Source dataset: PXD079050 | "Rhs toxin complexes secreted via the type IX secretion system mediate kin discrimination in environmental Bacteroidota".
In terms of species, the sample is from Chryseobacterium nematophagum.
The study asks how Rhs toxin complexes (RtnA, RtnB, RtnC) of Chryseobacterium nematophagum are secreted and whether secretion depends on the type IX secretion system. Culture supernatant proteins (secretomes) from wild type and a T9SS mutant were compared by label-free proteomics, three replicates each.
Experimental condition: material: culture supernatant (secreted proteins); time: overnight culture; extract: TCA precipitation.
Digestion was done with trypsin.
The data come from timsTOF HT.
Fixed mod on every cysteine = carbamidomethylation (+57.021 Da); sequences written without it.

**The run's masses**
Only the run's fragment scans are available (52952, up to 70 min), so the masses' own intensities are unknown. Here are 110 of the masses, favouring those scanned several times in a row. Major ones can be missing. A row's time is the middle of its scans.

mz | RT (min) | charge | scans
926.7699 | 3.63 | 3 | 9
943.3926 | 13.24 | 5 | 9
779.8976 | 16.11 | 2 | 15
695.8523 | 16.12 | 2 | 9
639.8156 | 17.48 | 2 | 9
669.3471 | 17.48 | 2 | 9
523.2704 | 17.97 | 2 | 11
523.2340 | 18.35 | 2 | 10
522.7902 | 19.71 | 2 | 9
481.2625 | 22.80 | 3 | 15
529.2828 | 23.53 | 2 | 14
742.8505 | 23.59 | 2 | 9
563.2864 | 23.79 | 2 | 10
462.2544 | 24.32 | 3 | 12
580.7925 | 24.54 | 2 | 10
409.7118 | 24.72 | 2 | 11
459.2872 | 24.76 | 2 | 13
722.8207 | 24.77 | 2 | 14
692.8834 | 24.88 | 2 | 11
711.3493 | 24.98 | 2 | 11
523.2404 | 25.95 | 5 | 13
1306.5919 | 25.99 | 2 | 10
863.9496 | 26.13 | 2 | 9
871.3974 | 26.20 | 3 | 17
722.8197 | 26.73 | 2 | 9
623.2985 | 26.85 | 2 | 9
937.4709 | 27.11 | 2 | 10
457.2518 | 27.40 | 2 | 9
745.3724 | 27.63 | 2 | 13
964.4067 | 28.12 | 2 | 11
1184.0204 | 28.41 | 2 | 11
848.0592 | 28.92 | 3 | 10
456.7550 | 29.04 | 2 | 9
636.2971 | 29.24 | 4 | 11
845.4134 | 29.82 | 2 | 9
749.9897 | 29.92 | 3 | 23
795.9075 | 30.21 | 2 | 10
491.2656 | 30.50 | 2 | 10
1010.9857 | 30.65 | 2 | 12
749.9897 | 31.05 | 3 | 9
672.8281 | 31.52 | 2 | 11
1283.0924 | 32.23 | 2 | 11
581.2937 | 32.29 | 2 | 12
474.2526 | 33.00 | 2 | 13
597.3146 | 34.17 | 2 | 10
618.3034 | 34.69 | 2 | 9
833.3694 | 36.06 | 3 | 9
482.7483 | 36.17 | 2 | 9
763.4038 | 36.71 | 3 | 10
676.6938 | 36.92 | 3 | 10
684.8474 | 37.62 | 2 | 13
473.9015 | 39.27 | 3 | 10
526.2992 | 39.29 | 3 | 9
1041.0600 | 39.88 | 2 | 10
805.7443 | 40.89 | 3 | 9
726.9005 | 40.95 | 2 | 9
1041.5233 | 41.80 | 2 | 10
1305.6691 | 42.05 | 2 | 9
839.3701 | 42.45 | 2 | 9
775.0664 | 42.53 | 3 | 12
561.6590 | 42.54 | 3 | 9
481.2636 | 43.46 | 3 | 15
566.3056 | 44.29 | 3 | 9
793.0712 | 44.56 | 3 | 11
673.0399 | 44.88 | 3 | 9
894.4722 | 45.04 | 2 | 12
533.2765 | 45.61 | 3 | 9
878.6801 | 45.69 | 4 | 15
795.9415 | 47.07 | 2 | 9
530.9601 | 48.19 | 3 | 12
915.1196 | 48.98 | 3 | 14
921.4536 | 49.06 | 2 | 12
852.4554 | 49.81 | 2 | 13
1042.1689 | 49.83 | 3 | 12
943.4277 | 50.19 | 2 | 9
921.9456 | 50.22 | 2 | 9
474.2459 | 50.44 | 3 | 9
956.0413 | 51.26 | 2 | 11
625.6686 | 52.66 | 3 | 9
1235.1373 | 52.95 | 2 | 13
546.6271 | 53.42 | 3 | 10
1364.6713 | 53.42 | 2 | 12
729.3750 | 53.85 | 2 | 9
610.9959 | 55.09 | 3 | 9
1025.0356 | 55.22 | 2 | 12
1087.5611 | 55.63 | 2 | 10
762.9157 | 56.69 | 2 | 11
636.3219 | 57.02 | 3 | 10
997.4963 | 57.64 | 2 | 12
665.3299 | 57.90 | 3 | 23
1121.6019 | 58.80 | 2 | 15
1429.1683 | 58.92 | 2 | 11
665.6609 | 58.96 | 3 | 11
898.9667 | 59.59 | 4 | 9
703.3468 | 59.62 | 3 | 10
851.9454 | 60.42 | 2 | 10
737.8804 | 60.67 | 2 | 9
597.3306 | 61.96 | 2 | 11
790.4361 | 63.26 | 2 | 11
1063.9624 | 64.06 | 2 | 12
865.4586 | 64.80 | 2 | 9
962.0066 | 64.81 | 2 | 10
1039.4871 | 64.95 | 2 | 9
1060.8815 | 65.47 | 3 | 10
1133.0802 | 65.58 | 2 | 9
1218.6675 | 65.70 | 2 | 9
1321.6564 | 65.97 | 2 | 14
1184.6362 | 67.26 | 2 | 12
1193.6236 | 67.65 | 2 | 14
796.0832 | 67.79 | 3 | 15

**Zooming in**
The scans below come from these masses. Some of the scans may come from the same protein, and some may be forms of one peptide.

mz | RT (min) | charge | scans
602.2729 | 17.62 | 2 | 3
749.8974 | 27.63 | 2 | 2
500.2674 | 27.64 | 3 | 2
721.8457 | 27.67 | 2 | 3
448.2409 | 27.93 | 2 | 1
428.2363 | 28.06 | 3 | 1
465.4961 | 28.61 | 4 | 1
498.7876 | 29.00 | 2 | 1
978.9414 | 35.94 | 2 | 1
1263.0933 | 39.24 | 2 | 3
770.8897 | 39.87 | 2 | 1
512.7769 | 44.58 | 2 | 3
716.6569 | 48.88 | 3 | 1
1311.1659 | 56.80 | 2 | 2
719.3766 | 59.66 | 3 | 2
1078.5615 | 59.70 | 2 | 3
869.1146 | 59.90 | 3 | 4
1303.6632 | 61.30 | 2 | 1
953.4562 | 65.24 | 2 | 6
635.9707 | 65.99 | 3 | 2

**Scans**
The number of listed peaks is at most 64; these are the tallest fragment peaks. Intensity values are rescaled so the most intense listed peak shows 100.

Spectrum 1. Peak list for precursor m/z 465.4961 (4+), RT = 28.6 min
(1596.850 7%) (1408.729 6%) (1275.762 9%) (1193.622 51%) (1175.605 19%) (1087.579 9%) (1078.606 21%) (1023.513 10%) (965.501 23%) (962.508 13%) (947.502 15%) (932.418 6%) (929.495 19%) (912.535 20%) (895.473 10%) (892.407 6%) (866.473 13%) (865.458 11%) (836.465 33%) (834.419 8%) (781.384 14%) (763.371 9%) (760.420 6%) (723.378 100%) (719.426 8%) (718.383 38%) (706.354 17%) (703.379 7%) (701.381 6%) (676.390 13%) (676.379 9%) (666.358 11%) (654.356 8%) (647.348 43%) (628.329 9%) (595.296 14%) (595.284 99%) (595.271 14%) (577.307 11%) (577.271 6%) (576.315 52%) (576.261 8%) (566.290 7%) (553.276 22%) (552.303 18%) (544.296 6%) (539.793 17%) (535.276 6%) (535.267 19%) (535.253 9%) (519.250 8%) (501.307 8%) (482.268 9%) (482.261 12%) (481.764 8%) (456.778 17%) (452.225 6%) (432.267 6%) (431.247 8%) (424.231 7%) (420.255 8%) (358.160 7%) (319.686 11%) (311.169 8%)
Explained peaks: 595.284 is y4+, 723.378 is y5+, 836.465 is y6+, 965.501 is y7+, 539.793 is y8++, 1193.622 is y9+, 452.225 is b4+, 553.276 is b5+, 666.358 is b6+, 781.384 is b7+, 1023.513 is b9+, 577.271 is y4-H2O+, 706.354 is y5-NH3+, 947.502 is y7-H2O+, 1175.605 is y9-H2O+, 535.267 is b5-H2O+, 763.371 is b7-H2O+, 834.419 is b14-NH3++, 424.231 is a4+, 358.160 is internal-DLE
Possible sequences:
#1 HGKETIDLEIKEQYR, 99%
Source protein: Peptidase T (pepT, A0A3M7LH45)

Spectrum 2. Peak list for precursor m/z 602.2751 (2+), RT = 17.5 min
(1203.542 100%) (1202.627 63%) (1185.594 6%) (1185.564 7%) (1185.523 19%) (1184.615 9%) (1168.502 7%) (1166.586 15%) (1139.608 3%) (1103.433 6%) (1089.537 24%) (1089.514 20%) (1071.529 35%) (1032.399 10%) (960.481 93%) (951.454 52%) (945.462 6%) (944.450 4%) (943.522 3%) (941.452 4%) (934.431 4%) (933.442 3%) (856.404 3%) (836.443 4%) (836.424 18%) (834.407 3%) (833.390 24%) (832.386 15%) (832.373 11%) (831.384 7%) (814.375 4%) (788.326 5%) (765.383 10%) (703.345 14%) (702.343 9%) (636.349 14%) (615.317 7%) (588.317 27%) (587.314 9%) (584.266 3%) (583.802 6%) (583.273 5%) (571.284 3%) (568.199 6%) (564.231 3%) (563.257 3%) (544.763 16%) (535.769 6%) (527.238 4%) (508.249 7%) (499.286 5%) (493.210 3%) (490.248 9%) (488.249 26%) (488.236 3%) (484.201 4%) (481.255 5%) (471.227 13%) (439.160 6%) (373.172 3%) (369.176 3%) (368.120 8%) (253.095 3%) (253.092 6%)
Explained peaks: 508.249 is y4+, 636.349 is y5+, 765.383 is y6+, 836.424 is y7+, 951.454 is y8+, 544.763 is y9++, 253.092 is b2+, 368.120 is b3+, 439.160 is b4+, 568.199 is b5+, 490.248 is y4-H2O+, 933.442 is y8-H2O+, 934.431 is y8-NH3+, 1203.542 is precursor+
Possible sequences:
#1 DHDAEKFEGR, 99%
Source protein: Peptidase T (pepT, A0A3M7LH45)

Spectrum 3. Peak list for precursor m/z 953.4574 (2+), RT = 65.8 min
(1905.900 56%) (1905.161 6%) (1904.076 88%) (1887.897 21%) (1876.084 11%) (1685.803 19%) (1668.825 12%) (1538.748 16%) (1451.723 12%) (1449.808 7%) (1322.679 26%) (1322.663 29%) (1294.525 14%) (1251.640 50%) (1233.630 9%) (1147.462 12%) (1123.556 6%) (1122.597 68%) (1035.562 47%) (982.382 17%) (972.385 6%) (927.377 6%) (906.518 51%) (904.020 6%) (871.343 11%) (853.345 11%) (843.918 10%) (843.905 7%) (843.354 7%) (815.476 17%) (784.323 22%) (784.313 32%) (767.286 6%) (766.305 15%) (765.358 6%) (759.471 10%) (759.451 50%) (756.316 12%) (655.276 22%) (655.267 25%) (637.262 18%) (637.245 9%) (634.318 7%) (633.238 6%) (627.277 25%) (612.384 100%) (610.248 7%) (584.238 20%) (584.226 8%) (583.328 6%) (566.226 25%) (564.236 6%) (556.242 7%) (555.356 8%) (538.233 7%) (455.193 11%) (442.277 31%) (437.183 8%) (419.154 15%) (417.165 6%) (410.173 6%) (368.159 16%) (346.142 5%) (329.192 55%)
Explained peaks: 329.192 is y3+, 442.277 is y4+, 555.356 is y5+, 612.384 is y6+, 759.451 is y7+, 906.518 is y8+, 1035.562 is y9+, 1122.597 is y10+, 1251.640 is y11+, 1322.679 is y12+, 1451.723 is y13+, 1538.748 is y14+, 1685.803 is y15+, 368.159 is b3+, 455.193 is b4+, 584.238 is b5+, 655.276 is b6+, 784.313 is b7+, 871.343 is b8+, 1147.462 is b10+, 1294.525 is b11+, 1233.630 is y11-H2O+, 437.183 is b4-H2O+, 566.226 is b5-H2O+, 637.262 is b6-H2O+, 766.305 is b7-H2O+, 853.345 is b8-H2O+, 982.382 is b9-H2O+, 556.242 is a5+, 627.277 is a6+, 756.316 is a7+, 843.354 is a8+, 1905.900 is precursor+, 417.165 is internal-SEAE
Possible sequences:
#1 GYFSEAESEFFGLIGPR, 99%
Source protein: PorT family protein (D1632_06770, A0A3M7L980)

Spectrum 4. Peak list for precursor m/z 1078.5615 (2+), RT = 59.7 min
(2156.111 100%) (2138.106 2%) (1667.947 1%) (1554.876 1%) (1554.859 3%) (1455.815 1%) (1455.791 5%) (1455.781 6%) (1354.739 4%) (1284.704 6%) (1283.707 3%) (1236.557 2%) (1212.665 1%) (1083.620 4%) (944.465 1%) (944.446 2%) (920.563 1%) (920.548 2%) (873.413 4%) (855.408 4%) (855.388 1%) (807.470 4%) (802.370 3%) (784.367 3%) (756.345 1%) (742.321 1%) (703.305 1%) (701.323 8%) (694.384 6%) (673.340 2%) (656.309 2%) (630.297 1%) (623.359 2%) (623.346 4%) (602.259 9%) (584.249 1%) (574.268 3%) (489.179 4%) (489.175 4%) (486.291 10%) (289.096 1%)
Explained peaks: 486.291 is y4+, 623.346 is y5+, 694.384 is y6+, 807.470 is y7+, 920.563 is y8+, 1083.620 is y9+, 1212.665 is y10+, 1283.707 is y11+, 1354.739 is y12+, 1455.781 is y13+, 1554.859 is y14+, 1667.947 is y15+, 289.096 is b3+, 489.175 is b5+, 602.259 is b6+, 701.323 is b7+, 802.370 is b8+, 873.413 is b9+, 944.446 is b10+, 1236.557 is b12+, 584.249 is b6-H2O+, 784.367 is b8-H2O+, 855.408 is b9-H2O+, 574.268 is a6+, 2156.111 is precursor+
Possible sequences:
#1 AGCAEIVTAAEYLIAHPEIK, 99%
Source protein: Peptidase T (pepT, A0A3M7LH45)

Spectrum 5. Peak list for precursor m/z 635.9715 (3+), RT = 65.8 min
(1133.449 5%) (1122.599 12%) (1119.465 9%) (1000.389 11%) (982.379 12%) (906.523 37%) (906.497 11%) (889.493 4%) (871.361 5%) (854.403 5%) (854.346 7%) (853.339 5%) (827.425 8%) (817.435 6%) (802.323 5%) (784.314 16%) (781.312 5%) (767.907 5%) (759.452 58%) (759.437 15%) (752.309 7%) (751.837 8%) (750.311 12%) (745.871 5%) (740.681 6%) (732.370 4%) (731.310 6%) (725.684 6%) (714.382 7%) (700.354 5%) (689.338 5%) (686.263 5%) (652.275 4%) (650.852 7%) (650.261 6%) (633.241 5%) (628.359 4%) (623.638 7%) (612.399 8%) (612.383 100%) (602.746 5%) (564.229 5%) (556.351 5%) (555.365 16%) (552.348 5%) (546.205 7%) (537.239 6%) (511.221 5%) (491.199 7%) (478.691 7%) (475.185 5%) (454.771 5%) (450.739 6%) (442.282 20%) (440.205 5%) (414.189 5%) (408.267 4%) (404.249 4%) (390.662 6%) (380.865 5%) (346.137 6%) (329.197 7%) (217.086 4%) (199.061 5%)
Same neutral mass as scan 3, in a different charge state and at about the same time. Shared peaks include scan 3's b8+, y3+, y4+, y5+, y6+, y7+, y8+ and y10+.
Explained peaks: 329.197 is y3+, 442.282 is y4+, 555.365 is y5+, 612.383 is y6+, 759.452 is y7+, 906.523 is y8+, 1122.599 is y10+, 784.314 is b7+, 871.361 is b8+, 1000.389 is b9+, 889.493 is y8-NH3+, 853.339 is b8-H2O+, 982.379 is b9-H2O+, 511.221 is internal-SEFF
Possible sequences:
#1 GYFSEAESEFFGLIGPR, 99%
Source protein: PorT family protein (D1632_06770, A0A3M7L980)

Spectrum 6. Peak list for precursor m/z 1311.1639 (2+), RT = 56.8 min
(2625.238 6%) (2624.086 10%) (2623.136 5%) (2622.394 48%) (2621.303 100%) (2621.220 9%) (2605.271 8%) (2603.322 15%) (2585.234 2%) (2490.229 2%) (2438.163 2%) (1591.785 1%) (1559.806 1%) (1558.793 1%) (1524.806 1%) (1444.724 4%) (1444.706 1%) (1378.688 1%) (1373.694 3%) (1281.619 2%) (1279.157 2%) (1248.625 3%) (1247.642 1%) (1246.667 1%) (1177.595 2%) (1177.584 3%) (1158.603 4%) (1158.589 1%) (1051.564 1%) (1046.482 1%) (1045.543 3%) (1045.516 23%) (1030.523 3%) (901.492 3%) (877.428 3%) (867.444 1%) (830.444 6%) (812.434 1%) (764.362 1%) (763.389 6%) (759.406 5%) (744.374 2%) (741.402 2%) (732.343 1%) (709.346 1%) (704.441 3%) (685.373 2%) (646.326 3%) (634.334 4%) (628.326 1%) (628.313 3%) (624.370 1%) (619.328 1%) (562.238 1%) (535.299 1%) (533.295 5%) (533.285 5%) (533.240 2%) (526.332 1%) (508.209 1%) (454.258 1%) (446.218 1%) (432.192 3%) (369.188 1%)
Explained peaks: 533.295 is y5+, 634.334 is y6+, 763.389 is y7+, 877.428 is y8+, 1045.516 is y10+, 1158.603 is y11+, 1373.694 is y13+, 1444.724 is y14+, 1591.785 is y15+, 432.192 is b4+, 533.240 is b5+, 646.326 is b6+, 759.406 is b7+, 830.444 is b8+, 901.492 is b9+, 1030.523 is b10+, 1177.595 is b11+, 1248.625 is b12+, 628.313 is b6-H2O+, 741.402 is b7-H2O+, 812.434 is b8-H2O+, 1558.793 is b15-H2O+, 1559.806 is b15-NH3+, 1279.157 is precursor-CH4SO++, 2621.303 is precursor+
Possible sequences:
#1 M[Oxidation]VNATLLAAEFAQSLPANETPSTTK, 99%
Source protein: Peptidase T (pepT, A0A3M7LH45)

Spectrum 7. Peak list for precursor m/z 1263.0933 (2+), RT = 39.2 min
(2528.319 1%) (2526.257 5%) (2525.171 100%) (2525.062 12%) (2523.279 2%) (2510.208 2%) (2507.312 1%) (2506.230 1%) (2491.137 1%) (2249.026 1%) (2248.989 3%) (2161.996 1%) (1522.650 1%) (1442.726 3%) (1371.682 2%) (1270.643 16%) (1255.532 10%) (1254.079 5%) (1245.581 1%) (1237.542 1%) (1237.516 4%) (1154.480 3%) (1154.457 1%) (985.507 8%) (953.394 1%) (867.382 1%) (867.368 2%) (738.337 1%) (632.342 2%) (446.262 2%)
Explained peaks: 446.262 is y4+, 632.342 is y5+, 985.507 is y8+, 1270.643 is y11+, 1371.682 is y12+, 1442.726 is y13+, 2161.996 is y20+, 2249.026 is y21+, 738.337 is b7+, 867.368 is b8+, 1154.480 is b11+, 1255.532 is b12+, 1237.516 is b12-H2O+, 1522.650 is b15-H2O+, 1254.079 is precursor-H2O++, 2525.171 is precursor+
Possible sequences:
#1 IYSTSDAESEATPSTPQQWDIAK, 90%
Source protein: Peptidase T (pepT, A0A3M7LH45)

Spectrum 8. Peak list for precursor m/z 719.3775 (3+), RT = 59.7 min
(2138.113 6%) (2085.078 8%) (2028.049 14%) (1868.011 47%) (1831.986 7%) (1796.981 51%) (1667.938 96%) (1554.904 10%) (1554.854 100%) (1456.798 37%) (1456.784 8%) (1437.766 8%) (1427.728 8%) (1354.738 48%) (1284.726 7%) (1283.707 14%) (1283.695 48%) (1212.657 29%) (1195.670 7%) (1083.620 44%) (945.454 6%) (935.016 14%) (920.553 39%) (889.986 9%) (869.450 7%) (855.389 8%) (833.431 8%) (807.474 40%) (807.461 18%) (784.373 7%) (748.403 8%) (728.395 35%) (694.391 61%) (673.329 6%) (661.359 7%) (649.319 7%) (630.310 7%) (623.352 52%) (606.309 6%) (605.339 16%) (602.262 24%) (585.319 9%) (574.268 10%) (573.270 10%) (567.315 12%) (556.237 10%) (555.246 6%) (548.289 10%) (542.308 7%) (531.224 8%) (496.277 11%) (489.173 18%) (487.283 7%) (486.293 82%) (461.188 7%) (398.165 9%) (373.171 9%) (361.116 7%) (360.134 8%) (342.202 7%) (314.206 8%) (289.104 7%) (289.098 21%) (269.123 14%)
The same neutral mass as scan 4, in a different charge state and at about the same time. The peaks in common include scan 4's y7+, y8+, y9+, y10+, y11+, y12+, y14+ and y15+.
Explained peaks: 486.293 is y4+, 623.352 is y5+, 694.391 is y6+, 807.474 is y7+, 920.553 is y8+, 1083.620 is y9+, 542.308 is y9++, 1212.657 is y10+, 1283.695 is y11+, 1354.738 is y12+, 728.395 is y13++, 1554.854 is y14+, 1667.938 is y15+, 1796.981 is y16+, 1868.011 is y17+, 2028.049 is y18+, 2085.078 is y19+, 289.098 is b3+, 360.134 is b4+, 489.173 is b5+, 602.262 is b6+, 605.339 is y5-H2O+, 1437.766 is y13-H2O+, 889.986 is y16-H2O++, 784.373 is b8-H2O+, 574.268 is a6+, 314.206 is internal-IVT, 342.202 is internal-EIV, 361.116 is internal-CAE, 373.171 is internal-TAAE
Possible sequences:
#1 AGCAEIVTAAEYLIAHPEIK, 99%
Source protein: Peptidase T (pepT, A0A3M7LH45)

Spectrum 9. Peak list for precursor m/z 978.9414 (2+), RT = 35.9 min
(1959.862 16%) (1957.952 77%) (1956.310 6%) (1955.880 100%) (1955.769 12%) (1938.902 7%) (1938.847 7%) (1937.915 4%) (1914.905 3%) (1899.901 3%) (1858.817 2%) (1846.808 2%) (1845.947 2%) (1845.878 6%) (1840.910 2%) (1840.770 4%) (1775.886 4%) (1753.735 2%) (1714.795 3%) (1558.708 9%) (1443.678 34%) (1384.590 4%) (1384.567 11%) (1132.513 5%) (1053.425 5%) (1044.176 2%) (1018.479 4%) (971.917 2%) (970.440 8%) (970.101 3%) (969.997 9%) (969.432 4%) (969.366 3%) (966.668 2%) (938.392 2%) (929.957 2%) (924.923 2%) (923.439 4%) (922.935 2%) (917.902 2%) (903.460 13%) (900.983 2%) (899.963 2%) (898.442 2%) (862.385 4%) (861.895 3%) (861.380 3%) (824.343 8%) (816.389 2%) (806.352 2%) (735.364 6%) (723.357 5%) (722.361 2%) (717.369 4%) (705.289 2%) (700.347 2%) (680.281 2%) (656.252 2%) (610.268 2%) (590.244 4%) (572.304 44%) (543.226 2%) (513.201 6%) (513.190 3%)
Explained peaks: 572.304 is y6+, 735.364 is y7+, 903.460 is y9+, 1018.479 is y10+, 1132.513 is y11+, 1443.678 is y14+, 1558.708 is y15+, 861.380 is y16++, 513.201 is b4+, 824.343 is b7+, 938.392 is b8+, 1053.425 is b9+, 1384.567 is b12+, 969.432 is precursor-H2O++, 1955.880 is precursor+
Possible sequences:
#1 AYYDPDVNDPAYPGVN[Deamidated]GK as its M+1 isotope, 75%
#2 other, 25%
Source protein: PorT family protein (D1632_06770, A0A3M7L980), if the peptide is right

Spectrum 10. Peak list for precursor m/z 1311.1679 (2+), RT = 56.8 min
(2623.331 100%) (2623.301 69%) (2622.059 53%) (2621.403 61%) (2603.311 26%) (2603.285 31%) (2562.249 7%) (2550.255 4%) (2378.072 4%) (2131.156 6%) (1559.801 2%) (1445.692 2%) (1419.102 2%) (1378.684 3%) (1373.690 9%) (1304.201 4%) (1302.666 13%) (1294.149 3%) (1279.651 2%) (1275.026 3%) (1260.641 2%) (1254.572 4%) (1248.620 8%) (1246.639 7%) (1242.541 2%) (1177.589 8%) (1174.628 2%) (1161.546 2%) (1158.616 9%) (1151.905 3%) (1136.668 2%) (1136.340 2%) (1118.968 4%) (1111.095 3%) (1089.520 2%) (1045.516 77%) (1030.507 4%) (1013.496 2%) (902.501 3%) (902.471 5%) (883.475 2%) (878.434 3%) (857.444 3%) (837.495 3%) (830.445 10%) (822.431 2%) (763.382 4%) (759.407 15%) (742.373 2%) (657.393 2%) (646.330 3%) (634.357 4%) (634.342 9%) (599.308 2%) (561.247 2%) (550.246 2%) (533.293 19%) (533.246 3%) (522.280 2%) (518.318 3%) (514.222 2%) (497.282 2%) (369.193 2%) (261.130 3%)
The same precursor as scan 6 and at about the same time. Shared peaks include scan 6's b8+, b11+, b12+, y5+, y6+, y7+, y10+ and y13+.
Explained peaks: 533.293 is y5+, 634.342 is y6+, 763.382 is y7+, 1045.516 is y10+, 1373.690 is y13+, 533.246 is b5+, 646.330 is b6+, 759.407 is b7+, 830.445 is b8+, 1177.589 is b11+, 1248.620 is b12+, 742.373 is b7-NH3+, 883.475 is b9-H2O+, 1013.496 is b10-NH3+, 1445.692 is b14-H2O+
Possible sequences:
#1 M[Oxidation]VNATLLAAEFAQSLPANETPSTTK, 99%
Source protein: Peptidase T (pepT, A0A3M7LH45)

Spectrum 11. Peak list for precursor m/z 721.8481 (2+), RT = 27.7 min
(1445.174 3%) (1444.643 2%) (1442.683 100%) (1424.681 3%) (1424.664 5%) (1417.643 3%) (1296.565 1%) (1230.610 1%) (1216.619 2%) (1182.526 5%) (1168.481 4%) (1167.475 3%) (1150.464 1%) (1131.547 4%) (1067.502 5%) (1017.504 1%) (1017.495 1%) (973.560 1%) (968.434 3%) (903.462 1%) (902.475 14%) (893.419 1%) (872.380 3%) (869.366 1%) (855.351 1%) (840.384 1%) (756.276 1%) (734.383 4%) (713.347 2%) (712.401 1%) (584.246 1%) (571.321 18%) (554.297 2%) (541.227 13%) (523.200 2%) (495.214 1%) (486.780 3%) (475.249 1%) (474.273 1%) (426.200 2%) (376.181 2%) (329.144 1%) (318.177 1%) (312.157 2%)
Explained peaks: 318.177 is y3+, 474.273 is y5+, 571.321 is y6+, 734.383 is y7+, 902.475 is y9+, 1017.504 is y10+, 1131.547 is y11+, 1230.610 is y12+, 312.157 is b3+, 426.200 is b4+, 541.227 is b5+, 872.380 is b8+, 554.297 is y6-NH3+, 855.351 is b8-NH3+, 329.144 is internal-DVN
Possible sequences:
#1 PDVNDPAYPGVNGK, 99%
Source protein: PorT family protein (D1632_06770, A0A3M7L980)

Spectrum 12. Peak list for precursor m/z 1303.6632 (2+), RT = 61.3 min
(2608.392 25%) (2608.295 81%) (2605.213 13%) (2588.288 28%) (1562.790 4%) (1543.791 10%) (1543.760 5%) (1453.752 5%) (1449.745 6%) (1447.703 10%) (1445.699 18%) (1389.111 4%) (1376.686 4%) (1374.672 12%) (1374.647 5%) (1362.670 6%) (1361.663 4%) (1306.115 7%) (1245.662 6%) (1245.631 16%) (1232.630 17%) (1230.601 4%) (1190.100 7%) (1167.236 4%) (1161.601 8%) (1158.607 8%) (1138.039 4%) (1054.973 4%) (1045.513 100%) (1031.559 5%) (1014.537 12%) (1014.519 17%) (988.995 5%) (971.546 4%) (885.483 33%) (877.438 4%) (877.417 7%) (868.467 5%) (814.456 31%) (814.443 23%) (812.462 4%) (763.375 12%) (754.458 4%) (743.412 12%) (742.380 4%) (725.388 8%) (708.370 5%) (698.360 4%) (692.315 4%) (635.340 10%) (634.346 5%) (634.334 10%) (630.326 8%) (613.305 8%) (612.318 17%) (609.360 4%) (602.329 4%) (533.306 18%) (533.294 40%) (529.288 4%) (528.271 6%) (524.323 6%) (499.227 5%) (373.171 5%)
Against scan 6, the neutral mass is about 15.00 Da lighter. Recurring here: scan 6's y5+, y6+, y7+, y8+, y10+ and y11+.
Explained peaks: 533.294 is y5+, 634.346 is y6+, 763.375 is y7+, 877.417 is y8+, 1045.513 is y10+, 1158.607 is y11+, 1245.631 is y12+, 1374.672 is y13+, 1445.699 is y14+, 988.995 is y19++, 630.326 is b6+, 743.412 is b7+, 814.443 is b8+, 885.483 is b9+, 1014.537 is b10+, 1161.601 is b11+, 1232.630 is b12+, 1361.663 is b13+, 499.227 is b5-H2O+, 612.318 is b6-H2O+, 613.305 is b6-NH3+, 725.388 is b7-H2O+, 868.467 is b9-NH3+, 1543.791 is b15-H2O+, 602.329 is a6+, 1362.670 is b13+ isotope
Possible sequences:
#1 MVNATLLAAEFAQ[Deamidated]SLPANETPSTTK, 99%
Source protein: Peptidase T (pepT, A0A3M7LH45)

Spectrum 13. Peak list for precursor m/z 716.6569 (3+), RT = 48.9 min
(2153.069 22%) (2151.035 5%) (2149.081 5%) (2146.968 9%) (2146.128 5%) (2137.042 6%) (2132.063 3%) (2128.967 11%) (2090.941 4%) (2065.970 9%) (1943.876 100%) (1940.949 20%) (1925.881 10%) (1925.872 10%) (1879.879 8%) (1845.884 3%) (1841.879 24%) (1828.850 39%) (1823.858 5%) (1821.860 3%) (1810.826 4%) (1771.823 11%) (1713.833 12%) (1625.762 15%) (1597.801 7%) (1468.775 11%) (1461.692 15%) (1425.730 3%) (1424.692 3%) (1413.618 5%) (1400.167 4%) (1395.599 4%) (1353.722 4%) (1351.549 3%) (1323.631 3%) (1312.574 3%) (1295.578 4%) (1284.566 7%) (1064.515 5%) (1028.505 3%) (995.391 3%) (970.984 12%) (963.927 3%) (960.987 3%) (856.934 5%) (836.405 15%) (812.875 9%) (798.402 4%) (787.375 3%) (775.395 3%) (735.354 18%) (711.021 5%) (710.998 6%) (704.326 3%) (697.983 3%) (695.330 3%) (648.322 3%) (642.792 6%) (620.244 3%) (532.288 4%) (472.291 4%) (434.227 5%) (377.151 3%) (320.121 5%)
Explained peaks: 434.227 is y4+, 648.322 is y6+, 735.354 is y7+, 836.405 is y8+, 1064.515 is y10+, 1461.692 is y13+, 812.875 is y14++, 1771.823 is y15+, 1828.850 is y16+, 1943.876 is y17+, 2090.941 is y18+, 320.121 is b3+, 377.151 is b4+, 1312.574 is b11+, 1413.618 is b12+, 1810.826 is y16-H2O+, 1879.879 is y17-CH4SO+, 1925.872 is y17-H2O+, 963.927 is y17-NH3++, 1395.599 is b12-H2O+, 695.330 is precursor-CH4SO+++
Possible sequences:
#1 GFDGFYHLM[Oxidation]DLTSDVSEAK, 99%
Source protein: Peptidase T (pepT, A0A3M7LH45)

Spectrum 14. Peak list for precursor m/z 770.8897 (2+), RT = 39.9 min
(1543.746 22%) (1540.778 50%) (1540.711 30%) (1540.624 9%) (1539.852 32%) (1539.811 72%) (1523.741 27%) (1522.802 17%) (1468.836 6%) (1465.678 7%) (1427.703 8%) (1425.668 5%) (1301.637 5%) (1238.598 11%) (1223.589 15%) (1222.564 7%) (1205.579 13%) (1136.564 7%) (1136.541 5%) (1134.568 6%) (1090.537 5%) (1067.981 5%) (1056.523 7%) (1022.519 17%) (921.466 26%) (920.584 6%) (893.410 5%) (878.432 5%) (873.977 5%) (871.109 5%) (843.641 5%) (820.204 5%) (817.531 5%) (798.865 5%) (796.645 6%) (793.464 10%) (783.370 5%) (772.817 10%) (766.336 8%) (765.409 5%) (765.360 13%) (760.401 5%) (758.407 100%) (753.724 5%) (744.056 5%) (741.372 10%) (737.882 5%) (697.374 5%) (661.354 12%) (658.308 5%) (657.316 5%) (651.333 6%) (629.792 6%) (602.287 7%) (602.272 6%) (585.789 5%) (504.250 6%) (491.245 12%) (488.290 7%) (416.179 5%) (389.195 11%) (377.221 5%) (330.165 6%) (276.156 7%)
Explained peaks: 276.156 is y2+, 491.245 is y4+, 661.354 is y6+, 758.407 is y7+, 921.466 is y8+, 1022.519 is y9+, 1136.564 is y10+, 1223.589 is y11+, 783.370 is b7+, 1205.579 is y11-H2O+, 765.360 is b7-H2O+, 766.336 is b7-NH3+, 1540.778 is precursor+
Possible sequences:
#1 FGLSNTYPGLTNEK, 99%
Source protein: PorT family protein (D1632_06770, A0A3M7L980)

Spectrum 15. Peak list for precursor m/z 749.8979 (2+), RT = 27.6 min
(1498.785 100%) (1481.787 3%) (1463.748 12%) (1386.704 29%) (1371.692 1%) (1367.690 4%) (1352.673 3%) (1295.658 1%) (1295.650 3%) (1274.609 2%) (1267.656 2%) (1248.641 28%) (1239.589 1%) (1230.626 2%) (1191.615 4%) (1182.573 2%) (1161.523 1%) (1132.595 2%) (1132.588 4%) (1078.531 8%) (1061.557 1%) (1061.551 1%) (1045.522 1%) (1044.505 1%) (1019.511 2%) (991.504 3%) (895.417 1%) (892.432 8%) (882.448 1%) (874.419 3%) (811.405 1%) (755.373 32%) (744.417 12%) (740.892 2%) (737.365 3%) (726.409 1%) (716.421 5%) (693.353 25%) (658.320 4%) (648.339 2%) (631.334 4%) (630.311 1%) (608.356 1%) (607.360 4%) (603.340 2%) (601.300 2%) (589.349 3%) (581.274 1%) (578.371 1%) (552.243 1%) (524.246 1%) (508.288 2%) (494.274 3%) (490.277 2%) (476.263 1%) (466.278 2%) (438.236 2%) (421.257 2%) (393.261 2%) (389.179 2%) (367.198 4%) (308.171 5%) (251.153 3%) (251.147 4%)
Explained peaks: 367.198 is y3+, 438.236 is y4+, 601.300 is y5+, 658.320 is y6+, 755.373 is y7+, 892.432 is y8+, 991.504 is y9+, 1078.531 is y10+, 1191.615 is y11+, 1248.641 is y12+, 693.353 is y13++, 251.153 is b2+, 308.171 is b3+, 421.257 is b4+, 508.288 is b5+, 607.360 is b6+, 744.417 is b7+, 1061.551 is b10+, 1132.588 is b11+, 1295.650 is b12+, 648.339 is b12++, 1352.673 is b13+, 1230.626 is y12-H2O+, 1367.690 is y13-H2O+, 490.277 is b5-H2O+, 589.349 is b6-H2O+, 726.409 is b7-H2O+, 393.261 is a4+, 716.421 is a7+, 1267.656 is a12+, 740.892 is precursor-H2O++, 1498.785 is precursor+, 389.179 is internal-PGYA, 552.243 is internal-PGYAY
Possible sequences:
#1 IHGLSVHPGYAYGK, 99%
Source protein: Peptidase T (pepT, A0A3M7LH45)

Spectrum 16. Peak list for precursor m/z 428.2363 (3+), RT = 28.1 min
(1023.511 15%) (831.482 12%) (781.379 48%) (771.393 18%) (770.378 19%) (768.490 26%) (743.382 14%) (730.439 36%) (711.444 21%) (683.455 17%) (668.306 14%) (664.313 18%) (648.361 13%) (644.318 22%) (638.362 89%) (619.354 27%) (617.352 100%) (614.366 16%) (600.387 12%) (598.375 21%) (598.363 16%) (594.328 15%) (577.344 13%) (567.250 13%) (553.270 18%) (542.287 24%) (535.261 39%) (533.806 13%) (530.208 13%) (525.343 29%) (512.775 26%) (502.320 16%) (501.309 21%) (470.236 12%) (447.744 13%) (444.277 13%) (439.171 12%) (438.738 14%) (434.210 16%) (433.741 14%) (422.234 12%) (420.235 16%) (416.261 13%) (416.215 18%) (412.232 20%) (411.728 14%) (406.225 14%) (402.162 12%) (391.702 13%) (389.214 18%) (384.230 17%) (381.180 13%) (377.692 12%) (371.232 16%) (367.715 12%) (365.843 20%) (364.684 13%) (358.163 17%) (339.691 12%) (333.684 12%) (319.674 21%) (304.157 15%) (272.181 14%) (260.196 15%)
Compared with scan 1, the neutral mass is about 576.27 Da lighter. The peaks in common include scan 1's b5+, b7+ and b9+. Shifted by that mass: that scan's y6+ to 260.196 (y2+ here), y9+ to 617.352 (y5+ here).
Explained peaks: 260.196 is y2+, 502.320 is y4+, 617.352 is y5+, 730.439 is y6+, 831.482 is y7+, 553.270 is b5+, 333.684 is b6++, 781.379 is b7+, 447.744 is b8++, 1023.511 is b9+, 371.232 is y3-H2O+, 434.210 is b4-H2O+, 535.261 is b5-H2O+, 438.738 is b8-H2O++, 422.234 is precursor-H2O+++, 358.163 is internal-DLE, 416.215 is internal-GKET
Possible sequences:
#1 HGKETIDLEIK, 99%
Source protein: Peptidase T (pepT, A0A3M7LH45)

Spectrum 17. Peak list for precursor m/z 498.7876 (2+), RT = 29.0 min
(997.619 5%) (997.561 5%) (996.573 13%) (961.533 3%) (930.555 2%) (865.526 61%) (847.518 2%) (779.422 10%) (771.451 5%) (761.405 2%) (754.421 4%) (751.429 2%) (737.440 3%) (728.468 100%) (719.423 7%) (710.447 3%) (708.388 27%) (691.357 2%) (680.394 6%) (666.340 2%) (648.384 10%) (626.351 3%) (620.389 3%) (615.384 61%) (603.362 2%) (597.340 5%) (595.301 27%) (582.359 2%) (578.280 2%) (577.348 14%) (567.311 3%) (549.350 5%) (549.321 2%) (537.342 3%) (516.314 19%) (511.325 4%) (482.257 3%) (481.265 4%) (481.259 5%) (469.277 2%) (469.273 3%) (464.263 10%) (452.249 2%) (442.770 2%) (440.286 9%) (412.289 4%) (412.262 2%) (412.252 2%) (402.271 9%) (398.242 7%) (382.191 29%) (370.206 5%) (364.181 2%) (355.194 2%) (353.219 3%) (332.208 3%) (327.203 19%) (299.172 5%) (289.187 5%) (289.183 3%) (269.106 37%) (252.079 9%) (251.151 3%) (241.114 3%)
Explained peaks: 289.187 is y3+, 402.271 is y4+, 516.314 is y5+, 615.384 is y6+, 728.468 is y7+, 865.526 is y8+, 269.106 is b2+, 382.191 is b3+, 481.259 is b4+, 595.301 is b5+, 708.388 is b6+, 779.422 is b7+, 364.181 is b3-H2O+, 578.280 is b5-NH3+, 691.357 is b6-NH3+, 241.114 is a2+, 567.311 is a5+, 680.394 is a6+, 751.429 is a7+, 996.573 is precursor+, 251.151 is internal-HI, 299.172 is internal-NLA, 327.203 is internal-IVN, 370.206 is internal-NLAA, 398.242 is internal-VNLA, 440.286 is internal-IVNL, 464.263 is internal-HIVN
Possible sequences:
#1 MHIVNLAAK, 99%
Source protein: Peptidase T (pepT, A0A3M7LH45)

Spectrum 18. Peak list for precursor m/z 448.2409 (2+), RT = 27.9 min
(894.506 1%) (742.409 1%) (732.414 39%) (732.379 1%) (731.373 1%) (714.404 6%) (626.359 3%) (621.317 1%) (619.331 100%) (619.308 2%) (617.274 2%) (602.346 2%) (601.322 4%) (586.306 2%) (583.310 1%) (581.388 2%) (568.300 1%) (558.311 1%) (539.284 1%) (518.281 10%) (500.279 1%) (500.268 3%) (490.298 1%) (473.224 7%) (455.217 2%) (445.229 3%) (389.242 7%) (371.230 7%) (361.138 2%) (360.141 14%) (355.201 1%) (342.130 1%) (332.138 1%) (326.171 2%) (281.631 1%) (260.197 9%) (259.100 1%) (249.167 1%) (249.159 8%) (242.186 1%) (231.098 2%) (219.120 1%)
Explained peaks: 260.197 is y2+, 389.242 is y3+, 518.281 is y4+, 619.331 is y5+, 732.414 is y6+, 242.186 is y2-H2O+, 371.230 is y3-H2O+, 500.268 is y4-H2O+, 601.322 is y5-H2O+, 714.404 is y6-H2O+, 249.159 is a2+, 231.098 is internal-TE, 342.130 is internal-TEE-H2O, 360.141 is internal-TEE, 473.224 is internal-ITEE
Possible sequences:
#1 YITEELK, 99%
Source protein: Peptidase T (pepT, A0A3M7LH45)

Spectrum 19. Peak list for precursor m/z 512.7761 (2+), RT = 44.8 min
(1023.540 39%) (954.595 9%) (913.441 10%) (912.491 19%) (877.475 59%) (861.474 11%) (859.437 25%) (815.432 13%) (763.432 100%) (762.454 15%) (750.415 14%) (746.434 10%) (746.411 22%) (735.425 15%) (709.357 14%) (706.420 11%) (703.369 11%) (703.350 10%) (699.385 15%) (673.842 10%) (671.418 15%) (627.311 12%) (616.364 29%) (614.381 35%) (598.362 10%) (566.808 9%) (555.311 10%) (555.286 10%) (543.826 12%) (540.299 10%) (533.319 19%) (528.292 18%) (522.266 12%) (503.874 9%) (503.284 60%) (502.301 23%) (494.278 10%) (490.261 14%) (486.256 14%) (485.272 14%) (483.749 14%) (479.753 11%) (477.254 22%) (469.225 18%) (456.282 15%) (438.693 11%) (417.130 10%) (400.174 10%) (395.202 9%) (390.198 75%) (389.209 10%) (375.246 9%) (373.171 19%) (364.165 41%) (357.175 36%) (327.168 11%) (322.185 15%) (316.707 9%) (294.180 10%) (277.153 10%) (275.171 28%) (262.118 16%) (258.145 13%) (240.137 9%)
Explained peaks: 275.171 is y2+, 390.198 is y3+, 503.284 is y4+, 616.364 is y5+, 763.432 is y6+, 877.475 is y7+, 262.118 is b2+, 522.266 is b4+, 258.145 is y2-NH3+, 373.171 is y3-NH3+, 485.272 is y4-H2O+, 486.256 is y4-NH3+, 746.411 is y6-NH3+, 494.278 is a4+, 357.175 is internal-LN[Deamidated]Q
Possible sequences:
#1 FNFLLN[Deamidated]QK, 70%
#2 FNFLLNQ[Deamidated]K, 25%
Source protein: PorT family protein (D1632_06770, A0A3M7L980)

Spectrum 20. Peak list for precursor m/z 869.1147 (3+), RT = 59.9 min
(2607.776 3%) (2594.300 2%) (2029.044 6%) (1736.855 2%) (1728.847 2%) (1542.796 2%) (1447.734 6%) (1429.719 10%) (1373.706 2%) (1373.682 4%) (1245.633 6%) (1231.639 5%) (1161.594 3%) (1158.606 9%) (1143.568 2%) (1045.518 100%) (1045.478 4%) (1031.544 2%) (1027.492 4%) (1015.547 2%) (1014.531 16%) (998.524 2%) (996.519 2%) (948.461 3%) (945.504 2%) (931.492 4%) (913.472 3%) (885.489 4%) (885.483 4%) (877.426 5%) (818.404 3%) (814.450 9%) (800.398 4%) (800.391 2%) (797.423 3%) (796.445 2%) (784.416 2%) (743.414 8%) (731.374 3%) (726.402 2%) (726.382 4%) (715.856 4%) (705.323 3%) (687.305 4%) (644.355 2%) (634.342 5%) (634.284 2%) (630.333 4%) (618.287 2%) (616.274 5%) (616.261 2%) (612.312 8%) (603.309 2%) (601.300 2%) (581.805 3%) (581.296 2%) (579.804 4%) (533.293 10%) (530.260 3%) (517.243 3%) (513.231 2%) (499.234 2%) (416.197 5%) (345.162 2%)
Against scan 12, this peptide measures about 0.99 Da lighter. Shared peaks include scan 12's b10+, b11+, y5+, y6+, y8+, y10+, y11+ and y12+. Moved by the same mass: scan 12's y13+ to 1373.682.
Explained peaks: 533.293 is y5+, 634.342 is y6+, 877.426 is y8+, 948.461 is y9+, 1045.518 is y10+, 1158.606 is y11+, 579.804 is y11++, 1245.633 is y12+, 1373.682 is y13+, 345.162 is b3+, 416.197 is b4+, 517.243 is b5+, 630.333 is b6+, 743.414 is b7+, 814.450 is b8+, 885.489 is b9+, 1014.531 is b10+, 1161.594 is b11+, 1447.734 is b14+, 499.234 is b5-H2O+, 612.312 is b6-H2O+, 726.382 is b7-NH3+, 796.445 is b8-H2O+, 797.423 is b8-NH3+, 996.519 is b10-H2O+, 1429.719 is b14-H2O+, 1542.796 is b15-H2O+, 513.231 is internal-PANET
Possible sequences:
#1 MVNATLLAAEFAQSLPANETPSTTK, 99%
Source protein: Peptidase T (pepT, A0A3M7LH45)

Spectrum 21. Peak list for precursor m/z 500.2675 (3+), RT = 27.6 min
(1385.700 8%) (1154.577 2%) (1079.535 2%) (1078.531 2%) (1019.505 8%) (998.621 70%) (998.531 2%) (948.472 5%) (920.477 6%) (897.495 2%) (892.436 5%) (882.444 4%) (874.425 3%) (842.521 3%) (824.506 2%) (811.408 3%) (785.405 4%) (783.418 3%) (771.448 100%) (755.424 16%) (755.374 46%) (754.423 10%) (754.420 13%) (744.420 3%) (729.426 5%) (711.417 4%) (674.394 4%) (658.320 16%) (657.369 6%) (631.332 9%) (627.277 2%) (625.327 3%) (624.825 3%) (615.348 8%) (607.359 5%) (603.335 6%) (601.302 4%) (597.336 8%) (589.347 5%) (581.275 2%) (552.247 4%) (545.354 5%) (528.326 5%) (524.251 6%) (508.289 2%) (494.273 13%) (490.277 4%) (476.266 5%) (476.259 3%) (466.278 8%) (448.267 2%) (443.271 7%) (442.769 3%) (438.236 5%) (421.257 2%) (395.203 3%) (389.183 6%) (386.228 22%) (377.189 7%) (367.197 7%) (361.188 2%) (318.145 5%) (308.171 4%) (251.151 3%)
Same neutral mass as scan 15, in a different charge state and at about the same time. Shared peaks include scan 15's b7+, y3+, y4+, y5+, y6+, y7+, y8+ and y10+.
Explained peaks: 367.197 is y3+, 438.236 is y4+, 601.302 is y5+, 658.320 is y6+, 755.374 is y7+, 892.436 is y8+, 1078.531 is y10+, 624.825 is y12++, 1385.700 is y13+, 251.151 is b2+, 308.171 is b3+, 421.257 is b4+, 508.289 is b5+, 607.359 is b6+, 744.420 is b7+, 490.277 is b5-H2O+, 589.347 is b6-H2O+, 318.145 is internal-PGY, 389.183 is internal-PGYA, 395.203 is internal-HGLS, 552.247 is internal-PGYAY, 625.327 is y12++ isotope, 1079.535 is y10+ isotope
Possible sequences:
#1 IHGLSVHPGYAYGK, 99%
Source protein: Peptidase T (pepT, A0A3M7LH45)

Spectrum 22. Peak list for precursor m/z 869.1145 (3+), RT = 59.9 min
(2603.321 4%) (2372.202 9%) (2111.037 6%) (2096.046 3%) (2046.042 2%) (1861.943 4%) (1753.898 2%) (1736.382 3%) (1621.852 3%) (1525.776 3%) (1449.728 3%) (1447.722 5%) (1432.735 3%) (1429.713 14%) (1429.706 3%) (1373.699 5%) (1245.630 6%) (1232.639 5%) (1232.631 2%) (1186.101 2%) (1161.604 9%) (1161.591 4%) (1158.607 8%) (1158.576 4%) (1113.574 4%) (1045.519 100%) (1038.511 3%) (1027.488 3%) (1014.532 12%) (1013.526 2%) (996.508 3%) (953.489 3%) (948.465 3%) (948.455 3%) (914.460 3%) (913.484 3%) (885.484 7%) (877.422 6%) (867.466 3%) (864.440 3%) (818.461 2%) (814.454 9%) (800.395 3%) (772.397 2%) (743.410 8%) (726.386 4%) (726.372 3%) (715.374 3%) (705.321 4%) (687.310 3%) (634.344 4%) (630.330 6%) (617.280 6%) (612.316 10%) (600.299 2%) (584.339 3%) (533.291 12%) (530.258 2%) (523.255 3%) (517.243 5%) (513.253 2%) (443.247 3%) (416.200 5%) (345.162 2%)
The same precursor as scan 20 and at about the same time. Recurring here: scan 20's y5+, y6+, y8+, y9+, y10+, y11+, y12+ and y13+.
Explained peaks: 533.291 is y5+, 634.344 is y6+, 877.422 is y8+, 948.465 is y9+, 1045.519 is y10+, 523.255 is y10++, 1158.607 is y11+, 1245.630 is y12+, 1373.699 is y13+, 345.162 is b3+, 416.200 is b4+, 517.243 is b5+, 630.330 is b6+, 743.410 is b7+, 814.454 is b8+, 885.484 is b9+, 1014.532 is b10+, 1161.591 is b11+, 1232.631 is b12+, 1447.722 is b14+, 1027.488 is y10-H2O+, 612.316 is b6-H2O+, 726.386 is b7-NH3+, 867.466 is b9-H2O+, 996.508 is b10-H2O+, 1429.713 is b14-H2O+
Possible sequences:
#1 MVNATLLAAEFAQSLPANETPSTTK, 99%
Source protein: Peptidase T (pepT, A0A3M7LH45)

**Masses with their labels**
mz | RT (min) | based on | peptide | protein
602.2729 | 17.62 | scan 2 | DHDAEKFEGR | pepT
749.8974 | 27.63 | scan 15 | IHGLSVHPGYAYGK | pepT
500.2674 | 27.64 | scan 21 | IHGLSVHPGYAYGK | pepT
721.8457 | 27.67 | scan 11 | PDVNDPAYPGVNGK | PorT family protein (A0A3M7L980)
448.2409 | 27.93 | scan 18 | YITEELK | pepT
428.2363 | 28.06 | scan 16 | HGKETIDLEIK | pepT
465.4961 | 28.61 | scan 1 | HGKETIDLEIKEQYR | pepT
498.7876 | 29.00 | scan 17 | MHIVNLAAK | pepT
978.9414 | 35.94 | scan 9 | AYYDPDVNDPAYPGVN[Deamidated]GK as its M+1 isotope (uncertain) | PorT family protein (A0A3M7L980), if the peptide is right
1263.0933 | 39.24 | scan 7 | IYSTSDAESEATPSTPQQWDIAK | pepT
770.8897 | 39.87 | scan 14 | FGLSNTYPGLTNEK | PorT family protein (A0A3M7L980)
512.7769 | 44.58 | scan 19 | FNFLLN[Deamidated]QK (site uncertain) | PorT family protein (A0A3M7L980)
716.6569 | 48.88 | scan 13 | GFDGFYHLM[Oxidation]DLTSDVSEAK | pepT
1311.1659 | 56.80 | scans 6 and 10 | M[Oxidation]VNATLLAAEFAQSLPANETPSTTK | pepT
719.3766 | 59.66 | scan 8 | AGCAEIVTAAEYLIAHPEIK | pepT
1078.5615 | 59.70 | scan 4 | AGCAEIVTAAEYLIAHPEIK | pepT
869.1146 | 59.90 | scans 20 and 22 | MVNATLLAAEFAQSLPANETPSTTK | pepT
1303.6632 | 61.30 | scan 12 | MVNATLLAAEFAQ[Deamidated]SLPANETPSTTK | pepT
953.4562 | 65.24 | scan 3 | GYFSEAESEFFGLIGPR | PorT family protein (A0A3M7L980)
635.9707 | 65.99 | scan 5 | GYFSEAESEFFGLIGPR | PorT family protein (A0A3M7L980)

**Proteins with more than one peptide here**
- Scans 1, 2, 4, 6, 7, 8, 10, 12, 13, 15, 16, 17, 18, 20, 21 and 22: 10 peptides of Peptidase T (pepT, A0A3M7LH45). These scans cover residues 24-53, 155-174, 230-287, 294-303, 318-332 and 342-350 of its 415 residues.
- Scans 3, 5, 11, 14 and 19: 4 peptides of PorT family protein (D1632_06770, A0A3M7L980). These scans cover residues 110-134, 147-160 and 188-201 of its 222 residues. Scan 9 may belong here too.